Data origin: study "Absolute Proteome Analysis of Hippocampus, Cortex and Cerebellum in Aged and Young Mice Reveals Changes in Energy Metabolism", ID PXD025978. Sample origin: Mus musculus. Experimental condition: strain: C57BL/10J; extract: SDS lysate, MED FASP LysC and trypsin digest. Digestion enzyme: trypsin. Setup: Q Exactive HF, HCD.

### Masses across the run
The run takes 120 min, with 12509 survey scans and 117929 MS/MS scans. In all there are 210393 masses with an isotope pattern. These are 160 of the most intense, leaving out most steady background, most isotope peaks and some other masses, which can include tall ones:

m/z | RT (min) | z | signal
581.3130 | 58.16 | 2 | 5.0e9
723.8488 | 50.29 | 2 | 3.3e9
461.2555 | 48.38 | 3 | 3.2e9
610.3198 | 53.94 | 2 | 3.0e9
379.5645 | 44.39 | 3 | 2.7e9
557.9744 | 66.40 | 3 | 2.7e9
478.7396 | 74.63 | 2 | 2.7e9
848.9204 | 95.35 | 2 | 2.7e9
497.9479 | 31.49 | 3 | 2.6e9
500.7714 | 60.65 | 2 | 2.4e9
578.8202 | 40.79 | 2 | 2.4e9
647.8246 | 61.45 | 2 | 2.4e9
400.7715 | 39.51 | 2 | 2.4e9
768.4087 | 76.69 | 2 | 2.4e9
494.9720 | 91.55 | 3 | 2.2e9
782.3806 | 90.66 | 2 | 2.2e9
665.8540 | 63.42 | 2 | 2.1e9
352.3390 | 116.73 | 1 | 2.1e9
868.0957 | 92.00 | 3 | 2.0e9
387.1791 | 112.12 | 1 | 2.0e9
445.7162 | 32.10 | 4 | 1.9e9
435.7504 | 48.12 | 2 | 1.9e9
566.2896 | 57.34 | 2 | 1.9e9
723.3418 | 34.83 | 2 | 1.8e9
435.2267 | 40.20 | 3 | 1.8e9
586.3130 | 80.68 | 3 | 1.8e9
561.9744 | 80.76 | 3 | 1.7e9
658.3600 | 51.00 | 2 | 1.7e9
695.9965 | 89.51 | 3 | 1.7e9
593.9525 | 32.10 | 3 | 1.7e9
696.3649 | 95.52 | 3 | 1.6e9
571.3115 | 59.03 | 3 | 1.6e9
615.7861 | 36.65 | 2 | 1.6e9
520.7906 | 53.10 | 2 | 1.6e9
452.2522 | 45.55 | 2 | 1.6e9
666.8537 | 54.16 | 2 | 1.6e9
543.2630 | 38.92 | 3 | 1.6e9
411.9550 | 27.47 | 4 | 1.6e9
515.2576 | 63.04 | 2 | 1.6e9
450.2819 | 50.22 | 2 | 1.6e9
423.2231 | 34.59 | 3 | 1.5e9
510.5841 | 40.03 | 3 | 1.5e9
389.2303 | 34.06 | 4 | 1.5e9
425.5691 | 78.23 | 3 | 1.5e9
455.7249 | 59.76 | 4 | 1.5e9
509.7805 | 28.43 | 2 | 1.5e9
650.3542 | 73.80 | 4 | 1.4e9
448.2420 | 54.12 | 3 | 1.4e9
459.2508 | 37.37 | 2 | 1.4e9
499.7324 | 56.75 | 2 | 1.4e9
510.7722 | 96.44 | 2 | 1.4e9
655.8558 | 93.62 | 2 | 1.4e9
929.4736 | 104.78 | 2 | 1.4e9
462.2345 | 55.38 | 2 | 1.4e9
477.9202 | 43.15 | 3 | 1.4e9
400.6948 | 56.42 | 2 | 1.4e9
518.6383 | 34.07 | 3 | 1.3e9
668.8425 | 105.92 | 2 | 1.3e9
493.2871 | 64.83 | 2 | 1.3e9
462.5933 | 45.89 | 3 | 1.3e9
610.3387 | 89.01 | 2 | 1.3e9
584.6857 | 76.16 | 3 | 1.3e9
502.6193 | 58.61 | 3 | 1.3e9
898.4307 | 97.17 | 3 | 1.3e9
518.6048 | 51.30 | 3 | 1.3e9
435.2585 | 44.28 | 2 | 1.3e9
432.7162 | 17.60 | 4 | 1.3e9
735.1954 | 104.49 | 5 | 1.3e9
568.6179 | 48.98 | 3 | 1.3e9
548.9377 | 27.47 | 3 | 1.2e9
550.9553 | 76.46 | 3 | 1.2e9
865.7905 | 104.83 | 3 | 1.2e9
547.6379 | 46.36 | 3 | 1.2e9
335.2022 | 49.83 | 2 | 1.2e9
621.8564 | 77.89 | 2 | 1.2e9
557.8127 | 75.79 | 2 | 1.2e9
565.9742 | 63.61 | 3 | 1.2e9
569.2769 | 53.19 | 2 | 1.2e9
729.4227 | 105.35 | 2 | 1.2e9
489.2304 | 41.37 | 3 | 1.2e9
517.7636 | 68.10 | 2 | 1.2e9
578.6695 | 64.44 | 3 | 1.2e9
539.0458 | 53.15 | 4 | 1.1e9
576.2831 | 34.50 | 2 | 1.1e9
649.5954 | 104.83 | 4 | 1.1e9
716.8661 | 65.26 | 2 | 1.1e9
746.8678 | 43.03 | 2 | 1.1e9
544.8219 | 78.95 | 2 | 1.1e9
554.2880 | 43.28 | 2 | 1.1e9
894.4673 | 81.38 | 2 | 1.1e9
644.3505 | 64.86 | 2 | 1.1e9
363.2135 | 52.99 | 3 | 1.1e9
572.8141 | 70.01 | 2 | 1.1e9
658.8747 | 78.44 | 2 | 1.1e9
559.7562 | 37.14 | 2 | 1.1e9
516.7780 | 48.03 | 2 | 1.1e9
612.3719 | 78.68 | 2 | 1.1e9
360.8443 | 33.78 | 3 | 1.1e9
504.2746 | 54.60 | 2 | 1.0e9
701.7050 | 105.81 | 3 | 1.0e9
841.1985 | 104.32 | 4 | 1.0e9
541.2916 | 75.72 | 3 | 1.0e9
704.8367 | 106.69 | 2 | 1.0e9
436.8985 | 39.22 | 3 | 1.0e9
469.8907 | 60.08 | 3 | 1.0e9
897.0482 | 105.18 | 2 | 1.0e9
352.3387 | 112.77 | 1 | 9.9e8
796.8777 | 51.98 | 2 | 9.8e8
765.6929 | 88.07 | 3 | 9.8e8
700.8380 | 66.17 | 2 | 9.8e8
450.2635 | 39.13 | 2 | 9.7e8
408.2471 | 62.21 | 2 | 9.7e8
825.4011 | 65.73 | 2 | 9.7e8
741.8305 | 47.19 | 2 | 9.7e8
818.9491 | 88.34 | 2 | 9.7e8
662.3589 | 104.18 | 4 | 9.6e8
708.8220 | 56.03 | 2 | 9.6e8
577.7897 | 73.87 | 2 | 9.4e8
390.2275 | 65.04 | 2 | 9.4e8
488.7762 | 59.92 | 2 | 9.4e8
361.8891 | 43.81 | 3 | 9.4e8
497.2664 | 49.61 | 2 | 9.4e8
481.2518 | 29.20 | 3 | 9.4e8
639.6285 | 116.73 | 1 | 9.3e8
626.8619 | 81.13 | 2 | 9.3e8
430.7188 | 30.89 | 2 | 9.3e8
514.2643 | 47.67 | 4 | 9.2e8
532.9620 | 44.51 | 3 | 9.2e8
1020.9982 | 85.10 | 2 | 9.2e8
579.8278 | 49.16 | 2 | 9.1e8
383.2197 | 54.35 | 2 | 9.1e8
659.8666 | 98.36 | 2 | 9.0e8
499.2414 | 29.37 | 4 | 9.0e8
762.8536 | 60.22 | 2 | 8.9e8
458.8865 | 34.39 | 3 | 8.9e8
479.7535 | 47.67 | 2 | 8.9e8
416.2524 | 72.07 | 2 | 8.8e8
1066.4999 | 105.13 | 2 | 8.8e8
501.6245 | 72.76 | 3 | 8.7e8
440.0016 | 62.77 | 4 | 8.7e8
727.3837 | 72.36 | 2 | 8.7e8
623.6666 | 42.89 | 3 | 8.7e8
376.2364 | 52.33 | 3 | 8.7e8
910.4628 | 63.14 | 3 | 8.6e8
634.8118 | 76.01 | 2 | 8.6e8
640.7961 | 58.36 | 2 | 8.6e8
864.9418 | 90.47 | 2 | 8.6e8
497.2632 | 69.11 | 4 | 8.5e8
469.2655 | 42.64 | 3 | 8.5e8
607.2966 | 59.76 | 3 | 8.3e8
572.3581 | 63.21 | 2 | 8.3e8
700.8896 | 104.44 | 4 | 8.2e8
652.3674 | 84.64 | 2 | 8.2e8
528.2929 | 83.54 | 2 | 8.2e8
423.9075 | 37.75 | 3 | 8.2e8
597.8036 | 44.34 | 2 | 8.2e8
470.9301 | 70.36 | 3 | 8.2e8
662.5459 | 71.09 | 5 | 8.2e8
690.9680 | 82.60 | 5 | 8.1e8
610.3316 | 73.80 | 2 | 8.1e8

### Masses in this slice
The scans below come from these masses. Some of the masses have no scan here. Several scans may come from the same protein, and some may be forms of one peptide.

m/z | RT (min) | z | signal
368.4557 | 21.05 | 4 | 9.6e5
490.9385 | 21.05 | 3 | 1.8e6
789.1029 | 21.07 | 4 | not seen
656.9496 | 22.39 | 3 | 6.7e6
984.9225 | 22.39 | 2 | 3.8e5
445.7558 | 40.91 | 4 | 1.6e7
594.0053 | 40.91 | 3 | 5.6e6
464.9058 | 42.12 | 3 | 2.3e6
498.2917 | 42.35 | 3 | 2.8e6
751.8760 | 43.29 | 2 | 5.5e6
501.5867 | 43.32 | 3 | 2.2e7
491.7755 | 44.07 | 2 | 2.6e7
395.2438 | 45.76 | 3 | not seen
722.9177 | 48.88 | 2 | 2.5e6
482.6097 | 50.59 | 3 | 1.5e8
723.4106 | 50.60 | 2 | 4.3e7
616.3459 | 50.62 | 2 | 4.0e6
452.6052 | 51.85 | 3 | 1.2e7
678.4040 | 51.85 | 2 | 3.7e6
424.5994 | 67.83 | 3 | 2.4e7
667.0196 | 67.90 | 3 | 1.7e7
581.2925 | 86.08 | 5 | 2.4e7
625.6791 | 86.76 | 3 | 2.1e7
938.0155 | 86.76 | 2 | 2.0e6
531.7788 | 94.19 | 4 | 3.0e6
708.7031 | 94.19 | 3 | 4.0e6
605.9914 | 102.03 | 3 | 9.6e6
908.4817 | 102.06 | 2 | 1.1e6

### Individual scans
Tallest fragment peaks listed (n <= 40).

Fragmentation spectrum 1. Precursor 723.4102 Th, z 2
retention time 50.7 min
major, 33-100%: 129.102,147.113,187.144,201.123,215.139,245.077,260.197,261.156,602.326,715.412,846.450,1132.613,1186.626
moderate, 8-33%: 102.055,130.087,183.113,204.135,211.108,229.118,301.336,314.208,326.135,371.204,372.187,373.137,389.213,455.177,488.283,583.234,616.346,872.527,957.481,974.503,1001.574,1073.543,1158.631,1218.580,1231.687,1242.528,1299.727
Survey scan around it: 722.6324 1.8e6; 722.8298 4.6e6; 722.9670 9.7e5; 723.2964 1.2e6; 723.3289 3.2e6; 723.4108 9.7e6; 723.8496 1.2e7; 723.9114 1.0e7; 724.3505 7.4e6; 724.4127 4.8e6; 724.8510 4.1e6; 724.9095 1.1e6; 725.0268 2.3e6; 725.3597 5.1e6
Assignment: TLVMEQRSQILK
Reliability: 0.99
From: Solute carrier family 12 member 5 (Slc12a5, Q91V14)
Annotated peaks: {"imm E": 102.055, "y1-H2O": 129.102, "y1-NH3": 130.087, "y1": 147.113, "a2": 187.144, "b2": 215.139, "y2": 260.197, "b3": 314.208, "y10²⁺": 616.346, "y7": 872.527, "y8": 1001.574, "b9": 1073.543, "y9": 1132.613, "a10": 1158.631, "b10": 1186.626, "y10": 1231.687}
Apparently also in the isolation window: EVDEQMLNVQNK, charge 2, m/z 723.85; its peaks: b2 229.118, y2 261.156, y3 389.213, y4 488.283, y5 602.326, y6 715.412, y7 846.450, y8 974.503, y10 1218.580

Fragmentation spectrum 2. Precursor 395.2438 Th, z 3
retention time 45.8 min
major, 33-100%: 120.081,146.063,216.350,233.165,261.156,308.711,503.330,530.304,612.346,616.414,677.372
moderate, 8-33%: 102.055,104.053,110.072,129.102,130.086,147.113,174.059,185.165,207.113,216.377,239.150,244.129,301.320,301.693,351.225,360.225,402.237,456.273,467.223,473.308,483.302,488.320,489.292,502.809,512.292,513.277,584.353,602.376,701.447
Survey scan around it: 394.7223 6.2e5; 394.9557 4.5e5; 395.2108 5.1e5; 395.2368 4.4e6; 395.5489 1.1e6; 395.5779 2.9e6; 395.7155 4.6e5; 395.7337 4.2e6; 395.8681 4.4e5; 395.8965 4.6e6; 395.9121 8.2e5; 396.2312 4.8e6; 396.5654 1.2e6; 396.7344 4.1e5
Assignment: VRLNEVIVNK
Reliability: 0.99
From: Solute carrier family 12 member 5 (Slc12a5, Q91V14)
Annotated peaks: {"imm E": 102.055, "b2-NH3²⁺": 120.081, "y1-H2O": 129.102, "y1-NH3": 130.086, "y1": 147.113, "b2-NH3": 239.150, "y2-NH3": 244.129, "y2": 261.156, "y3": 360.225, "y4": 473.308, "b4": 483.302, "int RLNE": 513.277, "a5": 584.353, "b5": 612.346}

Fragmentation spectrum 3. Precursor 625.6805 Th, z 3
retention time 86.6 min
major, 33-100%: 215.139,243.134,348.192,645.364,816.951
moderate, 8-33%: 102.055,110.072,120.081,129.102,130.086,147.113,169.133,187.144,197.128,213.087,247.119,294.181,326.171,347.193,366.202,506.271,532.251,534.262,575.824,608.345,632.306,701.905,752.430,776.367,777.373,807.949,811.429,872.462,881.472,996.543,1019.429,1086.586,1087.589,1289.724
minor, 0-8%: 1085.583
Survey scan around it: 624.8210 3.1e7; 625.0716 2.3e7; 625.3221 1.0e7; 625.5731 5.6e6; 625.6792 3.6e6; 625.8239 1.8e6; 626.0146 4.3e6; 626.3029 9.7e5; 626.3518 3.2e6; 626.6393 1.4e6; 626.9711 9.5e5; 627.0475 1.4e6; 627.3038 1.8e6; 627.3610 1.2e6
Assignment: LEETLPVIRSVSEQFK
Reliability: 0.90
From: ATPase GET3 (Get3, O54984)
Annotated peaks: {"imm E": 102.055, "imm F": 120.081, "y1-H2O": 129.102, "y1-NH3": 130.086, "y1": 147.113, "int PV-CO": 169.133, "int PV": 197.128, "a2": 215.139, "b2": 243.134, "y2": 294.181, "y11²⁺": 645.364, "y12²⁺": 701.905, "y13²⁺": 752.430, "y14-H2O²⁺": 807.949, "y14²⁺": 816.951, "y15-H2O²⁺": 872.462, "y15²⁺": 881.472, "y11": 1289.724}

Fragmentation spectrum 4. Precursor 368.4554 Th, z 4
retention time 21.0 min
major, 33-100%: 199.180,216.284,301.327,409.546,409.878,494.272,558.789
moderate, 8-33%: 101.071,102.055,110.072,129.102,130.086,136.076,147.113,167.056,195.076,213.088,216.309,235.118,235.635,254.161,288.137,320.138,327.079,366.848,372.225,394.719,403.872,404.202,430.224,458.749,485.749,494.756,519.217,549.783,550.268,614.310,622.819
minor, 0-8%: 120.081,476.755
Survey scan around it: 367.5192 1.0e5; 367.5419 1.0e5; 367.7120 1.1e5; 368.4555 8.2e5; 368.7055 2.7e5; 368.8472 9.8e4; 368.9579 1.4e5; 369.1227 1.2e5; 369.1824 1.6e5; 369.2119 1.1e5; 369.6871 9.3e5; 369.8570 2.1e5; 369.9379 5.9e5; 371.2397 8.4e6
Assignment: LIQEAQREAERK
Reliability: 0.99
From: Ubiquitin-associated protein 1 (Ubap1, Q8BH48)
Annotated peaks: {"imm Q": 101.071, "imm E": 102.055, "y1-H2O": 129.102, "y1-NH3": 130.086, "y1": 147.113, "a2": 199.180, "y6²⁺": 394.719, "y7²⁺": 458.749, "y8-NH3²⁺": 485.749, "y8²⁺": 494.272, "y9-H2O²⁺": 549.783, "y9-NH3²⁺": 550.268, "y9²⁺": 558.789, "y10-NH3²⁺": 614.310, "y10²⁺": 622.819}

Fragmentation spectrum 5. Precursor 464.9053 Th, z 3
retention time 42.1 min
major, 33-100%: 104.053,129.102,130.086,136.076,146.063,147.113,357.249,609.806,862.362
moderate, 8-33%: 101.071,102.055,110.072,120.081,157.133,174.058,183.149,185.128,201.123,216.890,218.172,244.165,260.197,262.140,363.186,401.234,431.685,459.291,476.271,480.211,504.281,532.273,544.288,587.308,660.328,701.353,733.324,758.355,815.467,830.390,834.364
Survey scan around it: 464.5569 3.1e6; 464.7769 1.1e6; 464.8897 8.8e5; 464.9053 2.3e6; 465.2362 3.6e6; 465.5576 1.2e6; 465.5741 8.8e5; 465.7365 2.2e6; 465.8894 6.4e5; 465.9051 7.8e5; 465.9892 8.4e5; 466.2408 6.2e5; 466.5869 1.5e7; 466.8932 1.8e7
Assignment: LRMMQEQITDK
Reliability: 0.99
From: Pre-mRNA-splicing factor CWC22 homolog (Cwc22, Q8C5N3)
Annotated peaks: {"imm Q": 101.071, "imm E": 102.055, "imm M": 104.053, "y1-H2O": 129.102, "y1-NH3": 130.086, "y1": 147.113, "b3²⁺": 201.123, "y2": 262.140, "y3": 363.186, "b3": 401.234, "y4": 476.271, "a4": 504.281, "b4": 532.273, "y5-NH3": 587.308, "b5": 660.328}

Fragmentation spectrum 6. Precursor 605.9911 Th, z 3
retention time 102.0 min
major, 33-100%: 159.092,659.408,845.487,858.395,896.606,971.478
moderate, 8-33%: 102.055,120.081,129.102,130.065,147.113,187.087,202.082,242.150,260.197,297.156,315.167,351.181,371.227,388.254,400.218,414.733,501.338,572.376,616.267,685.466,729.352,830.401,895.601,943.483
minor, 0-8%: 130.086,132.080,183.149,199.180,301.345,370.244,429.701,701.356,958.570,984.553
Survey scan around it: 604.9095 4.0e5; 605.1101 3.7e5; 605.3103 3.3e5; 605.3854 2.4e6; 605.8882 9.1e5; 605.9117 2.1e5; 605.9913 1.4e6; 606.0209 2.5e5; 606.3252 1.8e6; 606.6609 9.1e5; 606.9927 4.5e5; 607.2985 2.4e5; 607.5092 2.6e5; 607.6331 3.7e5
Assignment: SGDREALELWSALQLK
Reliability: 0.99
From: Ketosamine-3-kinase (Fn3krp, Q8K274)
Annotated peaks: {"imm E": 102.055, "y1-H2O": 129.102, "y1-NH3": 130.086, "y1": 147.113, "imm W": 159.092, "int LQ": 242.150, "y2": 260.197, "y3-H2O": 370.244, "y3-NH3": 371.227, "y3": 388.254, "int SALQ": 400.218, "y7-NH3²⁺": 414.733, "b8²⁺": 429.701, "y4": 501.338, "y5": 572.376, "b6": 616.267, "y6": 659.408, "a7": 701.356, "b7": 729.352, "a8": 830.401, "y7": 845.487, "b8": 858.395, "a9": 943.483, "y8": 958.570, "b9": 971.478}

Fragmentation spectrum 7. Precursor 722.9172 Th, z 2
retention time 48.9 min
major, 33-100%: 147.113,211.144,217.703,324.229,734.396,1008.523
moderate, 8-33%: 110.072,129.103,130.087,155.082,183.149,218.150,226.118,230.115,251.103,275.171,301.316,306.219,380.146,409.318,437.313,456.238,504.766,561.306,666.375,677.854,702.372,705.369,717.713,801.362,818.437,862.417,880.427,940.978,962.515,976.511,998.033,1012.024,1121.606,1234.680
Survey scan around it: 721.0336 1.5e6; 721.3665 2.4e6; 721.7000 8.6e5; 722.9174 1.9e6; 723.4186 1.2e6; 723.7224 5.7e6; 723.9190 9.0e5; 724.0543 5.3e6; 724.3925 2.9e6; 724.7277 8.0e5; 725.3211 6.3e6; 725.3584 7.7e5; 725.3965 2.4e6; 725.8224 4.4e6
Assignment: LPLLPHEVRGADK
Reliability: 0.99
From: ATPase GET3 (Get3, O54984)
Annotated peaks: {"imm H": 110.072, "y1-H2O": 129.103, "y1-NH3": 130.087, "y1": 147.113, "a2": 183.149, "b2": 211.144, "b3-H2O": 306.219, "b3": 324.229, "a4": 409.318, "b4": 437.313, "y8²⁺": 456.238, "y9²⁺": 504.766, "y10²⁺": 561.306, "y12²⁺": 666.375, "y9": 1008.523, "y10": 1121.606, "y11": 1234.680}

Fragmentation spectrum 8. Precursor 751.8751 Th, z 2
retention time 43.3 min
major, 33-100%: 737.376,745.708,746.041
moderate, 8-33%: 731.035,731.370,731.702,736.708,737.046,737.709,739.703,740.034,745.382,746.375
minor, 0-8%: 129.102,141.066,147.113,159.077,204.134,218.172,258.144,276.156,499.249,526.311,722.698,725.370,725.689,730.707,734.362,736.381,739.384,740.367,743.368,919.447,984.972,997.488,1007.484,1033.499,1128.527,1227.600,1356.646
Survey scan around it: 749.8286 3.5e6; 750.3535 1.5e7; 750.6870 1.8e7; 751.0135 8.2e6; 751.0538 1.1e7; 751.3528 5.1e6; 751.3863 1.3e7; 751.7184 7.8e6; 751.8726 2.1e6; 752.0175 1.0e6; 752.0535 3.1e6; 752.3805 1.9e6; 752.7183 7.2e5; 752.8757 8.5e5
Assignment: QRIQPQMDMVEK
Reliability: 0.90
From: Ketosamine-3-kinase (Fn3krp, Q8K274)
Annotated peaks: {"y1-H2O": 129.102, "y1": 147.113, "y2-H2O": 258.144, "y2": 276.156, "b8²⁺": 499.249, "b4": 526.311, "precursor-NH3²⁺": 743.368, "b8": 997.488, "b9": 1128.527, "b10": 1227.600, "b11": 1356.646}

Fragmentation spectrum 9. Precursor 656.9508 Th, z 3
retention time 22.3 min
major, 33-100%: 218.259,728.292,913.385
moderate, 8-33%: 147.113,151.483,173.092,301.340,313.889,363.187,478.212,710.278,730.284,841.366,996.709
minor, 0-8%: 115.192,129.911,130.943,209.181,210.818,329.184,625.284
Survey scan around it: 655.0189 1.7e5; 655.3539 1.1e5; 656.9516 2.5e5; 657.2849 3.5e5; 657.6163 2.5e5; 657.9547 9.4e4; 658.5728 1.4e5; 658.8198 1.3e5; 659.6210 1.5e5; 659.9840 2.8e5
Assignment: ATGHSGGGCISQGQSYDTDK
Reliability: 0.90
From: Ketosamine-3-kinase (Fn3krp, Q8K274)
Annotated peaks: {"y1": 147.113, "b2": 173.092, "int ISQ": 329.184, "y3": 363.187, "y4": 478.212, "b9-H2O": 710.278, "b9": 728.292, "b10": 841.366, "y8": 913.385}

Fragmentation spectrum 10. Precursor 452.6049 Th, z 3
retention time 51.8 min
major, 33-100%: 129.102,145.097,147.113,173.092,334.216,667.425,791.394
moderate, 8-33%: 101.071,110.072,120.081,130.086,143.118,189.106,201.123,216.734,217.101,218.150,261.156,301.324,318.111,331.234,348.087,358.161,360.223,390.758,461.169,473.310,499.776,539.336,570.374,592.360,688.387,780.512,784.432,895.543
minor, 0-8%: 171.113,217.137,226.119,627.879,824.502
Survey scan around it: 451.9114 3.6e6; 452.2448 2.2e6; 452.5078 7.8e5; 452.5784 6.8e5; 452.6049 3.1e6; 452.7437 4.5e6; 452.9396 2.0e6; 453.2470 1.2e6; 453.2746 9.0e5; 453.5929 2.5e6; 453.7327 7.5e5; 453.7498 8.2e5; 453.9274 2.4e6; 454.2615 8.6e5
Compared with scan 2, this peptide measures about 172.08 Da heavier. Shared peaks include that scan's y1, y2, y3 and y4. Moved by the same mass: scan 2's b5 to 784.432 (b7 here).
Assignment: TAVRLNEVIVNK
Reliability: 0.99
From: Solute carrier family 12 member 5 (Slc12a5, Q91V14)
Annotated peaks: {"y1-H2O": 129.102, "y1-NH3": 130.086, "a2": 145.097, "y1": 147.113, "b2": 173.092, "y2": 261.156, "y3": 360.223, "y4": 473.310, "y10²⁺": 592.360, "y11²⁺": 627.879, "b7": 784.432}

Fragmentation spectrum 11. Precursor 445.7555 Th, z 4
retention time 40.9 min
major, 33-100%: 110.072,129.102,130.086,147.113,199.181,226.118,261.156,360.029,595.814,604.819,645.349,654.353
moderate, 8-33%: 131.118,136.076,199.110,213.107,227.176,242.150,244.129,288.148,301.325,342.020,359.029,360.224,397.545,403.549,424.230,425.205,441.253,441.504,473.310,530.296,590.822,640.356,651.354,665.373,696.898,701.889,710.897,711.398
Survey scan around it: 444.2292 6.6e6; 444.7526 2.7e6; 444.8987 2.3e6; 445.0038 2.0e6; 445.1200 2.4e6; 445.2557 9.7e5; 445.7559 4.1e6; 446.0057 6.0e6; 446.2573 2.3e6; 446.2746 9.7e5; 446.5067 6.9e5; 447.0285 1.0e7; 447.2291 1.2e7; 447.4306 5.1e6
Compared with scan 10, the neutral mass is about 424.20 Da heavier. Recurring here: that scan's y1, y2, y3 and y4.
Assignment: RMHTAVRLNEVIVNK
Reliability: 0.99
From: Solute carrier family 12 member 5 (Slc12a5, Q91V14)
Annotated peaks: {"imm H": 110.072, "y1-H2O": 129.102, "y1-NH3": 130.086, "y1": 147.113, "b3²⁺": 213.107, "y2-NH3": 244.129, "y2": 261.156, "b2": 288.148, "y3": 360.224, "b10³⁺": 403.549, "b3": 425.205, "precursor-H2O⁴⁺": 441.253, "precursor-H2O⁴⁺ isotope": 441.504, "y4": 473.310, "b10-H2O²⁺": 595.814, "b10²⁺": 604.819, "b11-H2O²⁺": 645.349, "b11²⁺": 654.353, "b12-H2O²⁺": 701.889, "b12²⁺": 710.897, "b12²⁺ isotope": 711.398}

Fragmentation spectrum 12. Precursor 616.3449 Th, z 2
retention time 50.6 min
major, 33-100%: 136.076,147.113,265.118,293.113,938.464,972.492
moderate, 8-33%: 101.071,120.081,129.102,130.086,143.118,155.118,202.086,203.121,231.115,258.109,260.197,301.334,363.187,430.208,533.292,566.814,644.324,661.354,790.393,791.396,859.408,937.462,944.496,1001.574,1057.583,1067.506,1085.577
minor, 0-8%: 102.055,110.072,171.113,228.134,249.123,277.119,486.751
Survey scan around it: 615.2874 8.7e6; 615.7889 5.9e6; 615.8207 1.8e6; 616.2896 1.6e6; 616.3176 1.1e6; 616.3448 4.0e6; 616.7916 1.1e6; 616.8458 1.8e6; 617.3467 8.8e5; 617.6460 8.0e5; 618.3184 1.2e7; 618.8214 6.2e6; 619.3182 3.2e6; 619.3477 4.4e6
Compared with scan 1, the neutral mass is about 214.13 Da lighter. The two peak together, so the shorter may have broken off the longer in the ion source. Recurring here: that scan's y1, y2 and y8. Shifted by that mass: scan 1's b9 to 859.408 (b7 here), b10 to 972.492 (b8 here).
Assignment: VMEQRSQILK
Reliability: 0.99
From: Solute carrier family 12 member 5 (Slc12a5, Q91V14)
Annotated peaks: {"imm Q": 101.071, "imm E": 102.055, "y1-H2O": 129.102, "y1-NH3": 130.086, "y1": 147.113, "a2": 203.121, "b2": 231.115, "y2": 260.197, "b7²⁺": 430.208, "b8²⁺": 486.751, "y9²⁺": 566.814, "b5": 644.324, "b7": 859.408, "a8": 944.496, "b8": 972.492, "y8": 1001.574, "a9": 1057.583, "b9": 1085.577}

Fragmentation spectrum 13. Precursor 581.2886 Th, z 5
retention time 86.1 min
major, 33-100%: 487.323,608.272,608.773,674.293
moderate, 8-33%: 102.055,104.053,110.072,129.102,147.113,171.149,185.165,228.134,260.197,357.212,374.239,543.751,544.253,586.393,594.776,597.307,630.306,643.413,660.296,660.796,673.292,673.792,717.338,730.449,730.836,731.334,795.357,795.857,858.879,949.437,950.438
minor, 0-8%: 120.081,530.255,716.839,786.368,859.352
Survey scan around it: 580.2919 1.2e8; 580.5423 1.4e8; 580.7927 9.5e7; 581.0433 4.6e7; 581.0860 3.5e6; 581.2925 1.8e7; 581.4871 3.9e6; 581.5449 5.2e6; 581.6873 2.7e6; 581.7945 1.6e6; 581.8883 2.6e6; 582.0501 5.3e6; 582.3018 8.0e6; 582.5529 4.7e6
Assignment: VVDAPGGGSMLVMEHLDMRYLSSHATK as its M+1 isotope
Reliability: 0.55
Lower-ranked matches: DKIQQSKNQVVSSTNGELNTDDPTAGR (0.10)
Another sequence also explains some of the peaks.
From: Ketosamine-3-kinase (Fn3krp, Q8K274), if the peptide is right
Annotated peaks, taking the likeliest candidate: {"imm E": 102.055, "imm M": 104.053, "imm H": 110.072, "y1-H2O": 129.102, "y1": 147.113, "a2": 171.149, "y10²⁺": 597.307}

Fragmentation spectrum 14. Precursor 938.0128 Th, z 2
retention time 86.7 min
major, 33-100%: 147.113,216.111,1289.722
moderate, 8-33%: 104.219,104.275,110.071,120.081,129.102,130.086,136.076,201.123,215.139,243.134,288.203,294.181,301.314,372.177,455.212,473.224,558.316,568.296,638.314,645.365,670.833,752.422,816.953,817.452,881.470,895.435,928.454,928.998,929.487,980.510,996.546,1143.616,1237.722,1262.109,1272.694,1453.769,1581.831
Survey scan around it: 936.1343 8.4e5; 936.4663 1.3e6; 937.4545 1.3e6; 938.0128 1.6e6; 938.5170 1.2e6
The same neutral mass as scan 3, in a different charge state and at about the same time. The peaks in common include scan 3's b2, y1, y2, y11, y11²⁺, y13²⁺, y14²⁺ and y15²⁺.
Assignment: LEETLPVIRSVSEQFK
Reliability: 0.99
From: ATPase GET3 (Get3, O54984)
Annotated peaks: {"imm F": 120.081, "y1-H2O": 129.102, "y1-NH3": 130.086, "y1": 147.113, "a2": 215.139, "b2": 243.134, "y2": 294.181, "b3": 372.177, "b4-H2O": 455.212, "b4": 473.224, "b5-H2O": 568.296, "y5": 638.314, "y11²⁺": 645.365, "y13²⁺": 752.422, "y14²⁺": 816.953, "y14²⁺ isotope": 817.452, "y15²⁺": 881.470, "precursor-H2O²⁺": 928.998, "precursor-NH3²⁺": 929.487, "y8": 980.510, "b11": 1237.722, "y11-NH3": 1272.694, "y11": 1289.722, "b13": 1453.769, "b14": 1581.831}

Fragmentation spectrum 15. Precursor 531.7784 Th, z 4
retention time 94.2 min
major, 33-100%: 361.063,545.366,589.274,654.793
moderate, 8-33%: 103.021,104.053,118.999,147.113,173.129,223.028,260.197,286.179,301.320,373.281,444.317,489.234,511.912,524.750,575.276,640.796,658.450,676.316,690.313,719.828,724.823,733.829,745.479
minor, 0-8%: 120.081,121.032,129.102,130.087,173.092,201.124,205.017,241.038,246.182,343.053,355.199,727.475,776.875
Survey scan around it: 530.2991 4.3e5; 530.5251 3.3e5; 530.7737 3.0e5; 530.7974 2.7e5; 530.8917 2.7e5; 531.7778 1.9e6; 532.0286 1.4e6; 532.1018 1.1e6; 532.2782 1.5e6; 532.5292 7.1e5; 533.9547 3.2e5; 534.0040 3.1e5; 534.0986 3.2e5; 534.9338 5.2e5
Assignment: AEARRMFEGEMASLTAILK
Reliability: 0.99
From: Ketosamine-3-kinase (Fn3krp, Q8K274)
Annotated peaks: {"imm M": 104.053, "imm F": 120.081, "y1-H2O": 129.102, "y1-NH3": 130.087, "y1": 147.113, "a2": 173.092, "int SL-CO": 173.129, "int SL": 201.124, "y2": 260.197, "y3": 373.281, "y4": 444.317, "b9²⁺": 524.750, "y5": 545.366, "b10²⁺": 589.274, "b11²⁺": 654.793, "y6": 658.450, "b12²⁺": 690.313, "b13-H2O²⁺": 724.823, "y7-H2O": 727.475, "b13²⁺": 733.829, "y7": 745.479}

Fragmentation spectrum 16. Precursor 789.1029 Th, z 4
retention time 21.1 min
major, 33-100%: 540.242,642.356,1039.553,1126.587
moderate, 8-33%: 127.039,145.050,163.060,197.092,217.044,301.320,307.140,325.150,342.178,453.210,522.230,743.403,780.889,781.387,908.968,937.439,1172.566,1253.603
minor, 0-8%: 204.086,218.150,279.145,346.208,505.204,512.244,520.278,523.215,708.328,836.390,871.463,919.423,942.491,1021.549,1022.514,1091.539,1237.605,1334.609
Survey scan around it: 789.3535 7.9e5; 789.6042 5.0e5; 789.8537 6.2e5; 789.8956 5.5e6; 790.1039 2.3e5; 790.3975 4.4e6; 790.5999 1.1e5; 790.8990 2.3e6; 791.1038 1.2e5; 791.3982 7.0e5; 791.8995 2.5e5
Assignment: unidentified

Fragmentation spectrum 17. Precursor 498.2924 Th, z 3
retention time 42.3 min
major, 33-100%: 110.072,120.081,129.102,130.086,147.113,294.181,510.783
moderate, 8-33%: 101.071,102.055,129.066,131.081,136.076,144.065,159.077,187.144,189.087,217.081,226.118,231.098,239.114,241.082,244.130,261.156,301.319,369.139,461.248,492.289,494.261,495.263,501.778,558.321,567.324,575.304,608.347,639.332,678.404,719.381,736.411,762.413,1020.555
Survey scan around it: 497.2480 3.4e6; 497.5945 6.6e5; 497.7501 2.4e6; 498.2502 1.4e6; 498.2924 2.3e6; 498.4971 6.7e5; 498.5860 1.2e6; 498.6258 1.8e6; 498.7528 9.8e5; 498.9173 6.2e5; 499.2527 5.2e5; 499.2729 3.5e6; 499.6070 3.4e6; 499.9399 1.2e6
Relative to scan 11, the neutral mass is about 287.14 Da lighter. Shared peaks include scan 11's y1 and y2. Moved by the same mass, divided by the ion's charge: that scan's b10²⁺ to 461.248 (b8²⁺ here), b11²⁺ to 510.783 (b9²⁺ here), b12²⁺ to 567.324 (b10²⁺ here).
Assignment: HTAVRLNEVIVNK
Reliability: 0.99
From: Solute carrier family 12 member 5 (Slc12a5, Q91V14)
Annotated peaks: {"imm E": 102.055, "imm H": 110.072, "y1-H2O": 129.102, "y1-NH3": 130.086, "y2²⁺": 131.081, "y1": 147.113, "b2": 239.114, "y2-NH3": 244.130, "y2": 261.156, "b8²⁺": 461.248, "precursor-H2O³⁺": 492.289, "b9-H2O²⁺": 501.778, "b9²⁺": 510.783, "b10-H2O²⁺": 558.321, "b10²⁺": 567.324, "b11-NH3²⁺": 608.347, "b6": 678.404, "b9": 1020.555}

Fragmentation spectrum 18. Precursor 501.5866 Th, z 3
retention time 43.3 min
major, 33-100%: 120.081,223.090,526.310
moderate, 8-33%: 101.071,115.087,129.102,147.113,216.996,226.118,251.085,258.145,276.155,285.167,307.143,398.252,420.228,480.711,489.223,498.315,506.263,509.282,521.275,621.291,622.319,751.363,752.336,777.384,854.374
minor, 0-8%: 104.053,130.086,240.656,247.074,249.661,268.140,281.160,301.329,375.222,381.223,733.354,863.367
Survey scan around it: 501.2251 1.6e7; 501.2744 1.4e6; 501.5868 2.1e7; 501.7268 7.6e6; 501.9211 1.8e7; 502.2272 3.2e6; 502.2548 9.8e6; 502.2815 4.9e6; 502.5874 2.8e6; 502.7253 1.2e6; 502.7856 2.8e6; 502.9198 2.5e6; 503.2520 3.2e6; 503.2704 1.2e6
The same neutral mass as scan 8, in a different charge state and at about the same time. Recurring here: that scan's b4, y1 and y2.
Assignment: QRIQPQMDMVEK
Reliability: 0.99
From: Ketosamine-3-kinase (Fn3krp, Q8K274)
Annotated peaks: {"a1": 101.071, "imm M": 104.053, "y1-H2O": 129.102, "y1-NH3": 130.086, "y1": 147.113, "y2-H2O": 258.145, "b2-NH3": 268.140, "y2": 276.155, "b2": 285.167, "y3": 375.222, "b3-NH3": 381.223, "b3": 398.252, "y8-NH3²⁺": 480.711, "y8²⁺": 489.223, "a4": 498.315, "y4": 506.263, "b4-NH3": 509.282, "b4": 526.310, "y5": 621.291, "y6": 752.336, "y7-NH3": 863.367}
Apparently also in the isolation window: FCETTIGCK, charge 2, m/z 501.22; its peaks: b2 251.085, y3 307.143, y4 420.228, y5 521.275, y6 622.319, y7 751.363, y8 854.374

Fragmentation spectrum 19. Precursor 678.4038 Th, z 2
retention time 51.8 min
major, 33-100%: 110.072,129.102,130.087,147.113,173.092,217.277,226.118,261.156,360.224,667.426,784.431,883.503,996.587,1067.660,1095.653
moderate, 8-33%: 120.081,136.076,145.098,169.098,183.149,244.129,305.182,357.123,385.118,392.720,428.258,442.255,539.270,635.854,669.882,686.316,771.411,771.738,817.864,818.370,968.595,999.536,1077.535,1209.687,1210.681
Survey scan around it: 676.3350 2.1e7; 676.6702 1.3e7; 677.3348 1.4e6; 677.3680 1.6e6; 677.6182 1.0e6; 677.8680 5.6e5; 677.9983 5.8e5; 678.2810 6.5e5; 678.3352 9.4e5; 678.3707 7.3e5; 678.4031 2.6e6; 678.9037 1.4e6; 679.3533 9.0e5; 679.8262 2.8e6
Same neutral mass as scan 10, in a different charge state and at about the same time. The peaks in common include that scan's b2, b7, y1, y2 and y3.
Assignment: TAVRLNEVIVNK
Reliability: 0.99
From: Solute carrier family 12 member 5 (Slc12a5, Q91V14)
Annotated peaks: {"y1-H2O": 129.102, "y1-NH3": 130.087, "a2": 145.098, "y1": 147.113, "b2": 173.092, "y2-NH3": 244.129, "y2": 261.156, "y3": 360.224, "b7²⁺": 392.720, "b4": 428.258, "b8²⁺": 442.255, "b7": 784.431, "b8": 883.503, "a9": 968.595, "b9": 996.587, "a10": 1067.660, "b10": 1095.653, "b11": 1209.687, "b11 isotope": 1210.681}

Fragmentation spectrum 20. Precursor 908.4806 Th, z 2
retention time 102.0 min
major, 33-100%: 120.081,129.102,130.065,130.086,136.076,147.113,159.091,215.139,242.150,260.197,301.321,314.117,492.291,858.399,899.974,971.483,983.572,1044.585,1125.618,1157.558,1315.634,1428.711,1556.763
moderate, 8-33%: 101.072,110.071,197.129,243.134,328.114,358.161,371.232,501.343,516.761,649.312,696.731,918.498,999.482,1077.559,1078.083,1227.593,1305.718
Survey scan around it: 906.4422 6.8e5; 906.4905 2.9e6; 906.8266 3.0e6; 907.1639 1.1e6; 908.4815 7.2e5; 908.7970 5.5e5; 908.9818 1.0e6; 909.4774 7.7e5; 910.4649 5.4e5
Same neutral mass as scan 6, in a different charge state and at about the same time. The peaks in common include scan 6's b8, b9, y1, y2 and y4.
Assignment: SGDREALELWSALQLK
Reliability: 0.90
From: Ketosamine-3-kinase (Fn3krp, Q8K274)
Annotated peaks: {"imm Q": 101.072, "y1-H2O": 129.102, "y1-NH3": 130.086, "y1": 147.113, "imm W": 159.091, "y2": 260.197, "y3-NH3": 371.232, "y4": 501.343, "b12-H2O²⁺": 649.312, "b8": 858.399, "precursor-NH3²⁺": 899.974, "b9": 971.483, "b10": 1157.558, "b12": 1315.634, "b13": 1428.711, "b14": 1556.763}

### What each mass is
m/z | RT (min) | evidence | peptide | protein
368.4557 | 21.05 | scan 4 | LIQEAQREAERK | Ubap1
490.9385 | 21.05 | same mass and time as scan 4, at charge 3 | LIQEAQREAERK | Ubap1
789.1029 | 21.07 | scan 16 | no label | -
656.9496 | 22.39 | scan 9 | ATGHSGGGCISQGQSYDTDK | Fn3krp
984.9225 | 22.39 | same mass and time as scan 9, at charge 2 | ATGHSGGGCISQGQSYDTDK | Fn3krp
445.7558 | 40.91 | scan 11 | RMHTAVRLNEVIVNK | Slc12a5
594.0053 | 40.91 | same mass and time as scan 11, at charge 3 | RMHTAVRLNEVIVNK | Slc12a5
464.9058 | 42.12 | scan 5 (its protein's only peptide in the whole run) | LRMMQEQITDK | Cwc22 (rests on one peptide)
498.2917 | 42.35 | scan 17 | HTAVRLNEVIVNK | Slc12a5
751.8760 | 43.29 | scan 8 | QRIQPQMDMVEK | Fn3krp
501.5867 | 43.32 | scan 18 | QRIQPQMDMVEK | Fn3krp
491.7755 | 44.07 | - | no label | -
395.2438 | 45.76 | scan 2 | VRLNEVIVNK | Slc12a5
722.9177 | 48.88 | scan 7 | LPLLPHEVRGADK | Get3
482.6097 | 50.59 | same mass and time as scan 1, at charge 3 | TLVMEQRSQILK | Slc12a5
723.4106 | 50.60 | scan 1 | TLVMEQRSQILK | Slc12a5
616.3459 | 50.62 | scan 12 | VMEQRSQILK | Slc12a5
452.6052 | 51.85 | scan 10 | TAVRLNEVIVNK | Slc12a5
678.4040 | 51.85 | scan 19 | TAVRLNEVIVNK | Slc12a5
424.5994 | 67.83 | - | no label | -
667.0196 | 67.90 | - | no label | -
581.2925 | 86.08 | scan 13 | VVDAPGGGSMLVMEHLDMRYLSSHATK as its M+1 isotope (uncertain) | Fn3krp, if the peptide is right
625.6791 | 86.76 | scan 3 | LEETLPVIRSVSEQFK | Get3
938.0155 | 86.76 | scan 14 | LEETLPVIRSVSEQFK | Get3
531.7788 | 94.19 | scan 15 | AEARRMFEGEMASLTAILK | Fn3krp
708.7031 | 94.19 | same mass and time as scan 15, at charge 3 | AEARRMFEGEMASLTAILK | Fn3krp
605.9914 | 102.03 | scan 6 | SGDREALELWSALQLK | Fn3krp
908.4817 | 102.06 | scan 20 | SGDREALELWSALQLK | Fn3krp

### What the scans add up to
- Scans 1, 2, 10, 11, 12, 17 and 19: 6 peptides of Solute carrier family 12 member 5 (Slc12a5, Q91V14). These scans cover residues 929-940 and 1071-1085 of its 1138 residues.
- Scans 3, 7 and 14: 2 peptides of ATPase GET3 (Get3, O54984). These scans cover residues 222-237 and 318-330 of its 348 residues.
- Scans 6, 8, 9, 15, 18 and 20: 4 peptides of Ketosamine-3-kinase (Fn3krp, Q8K274). These scans cover residues 16-35, 46-64, 171-182 and 184-199 of its 309 residues. Scan 13 may belong here too.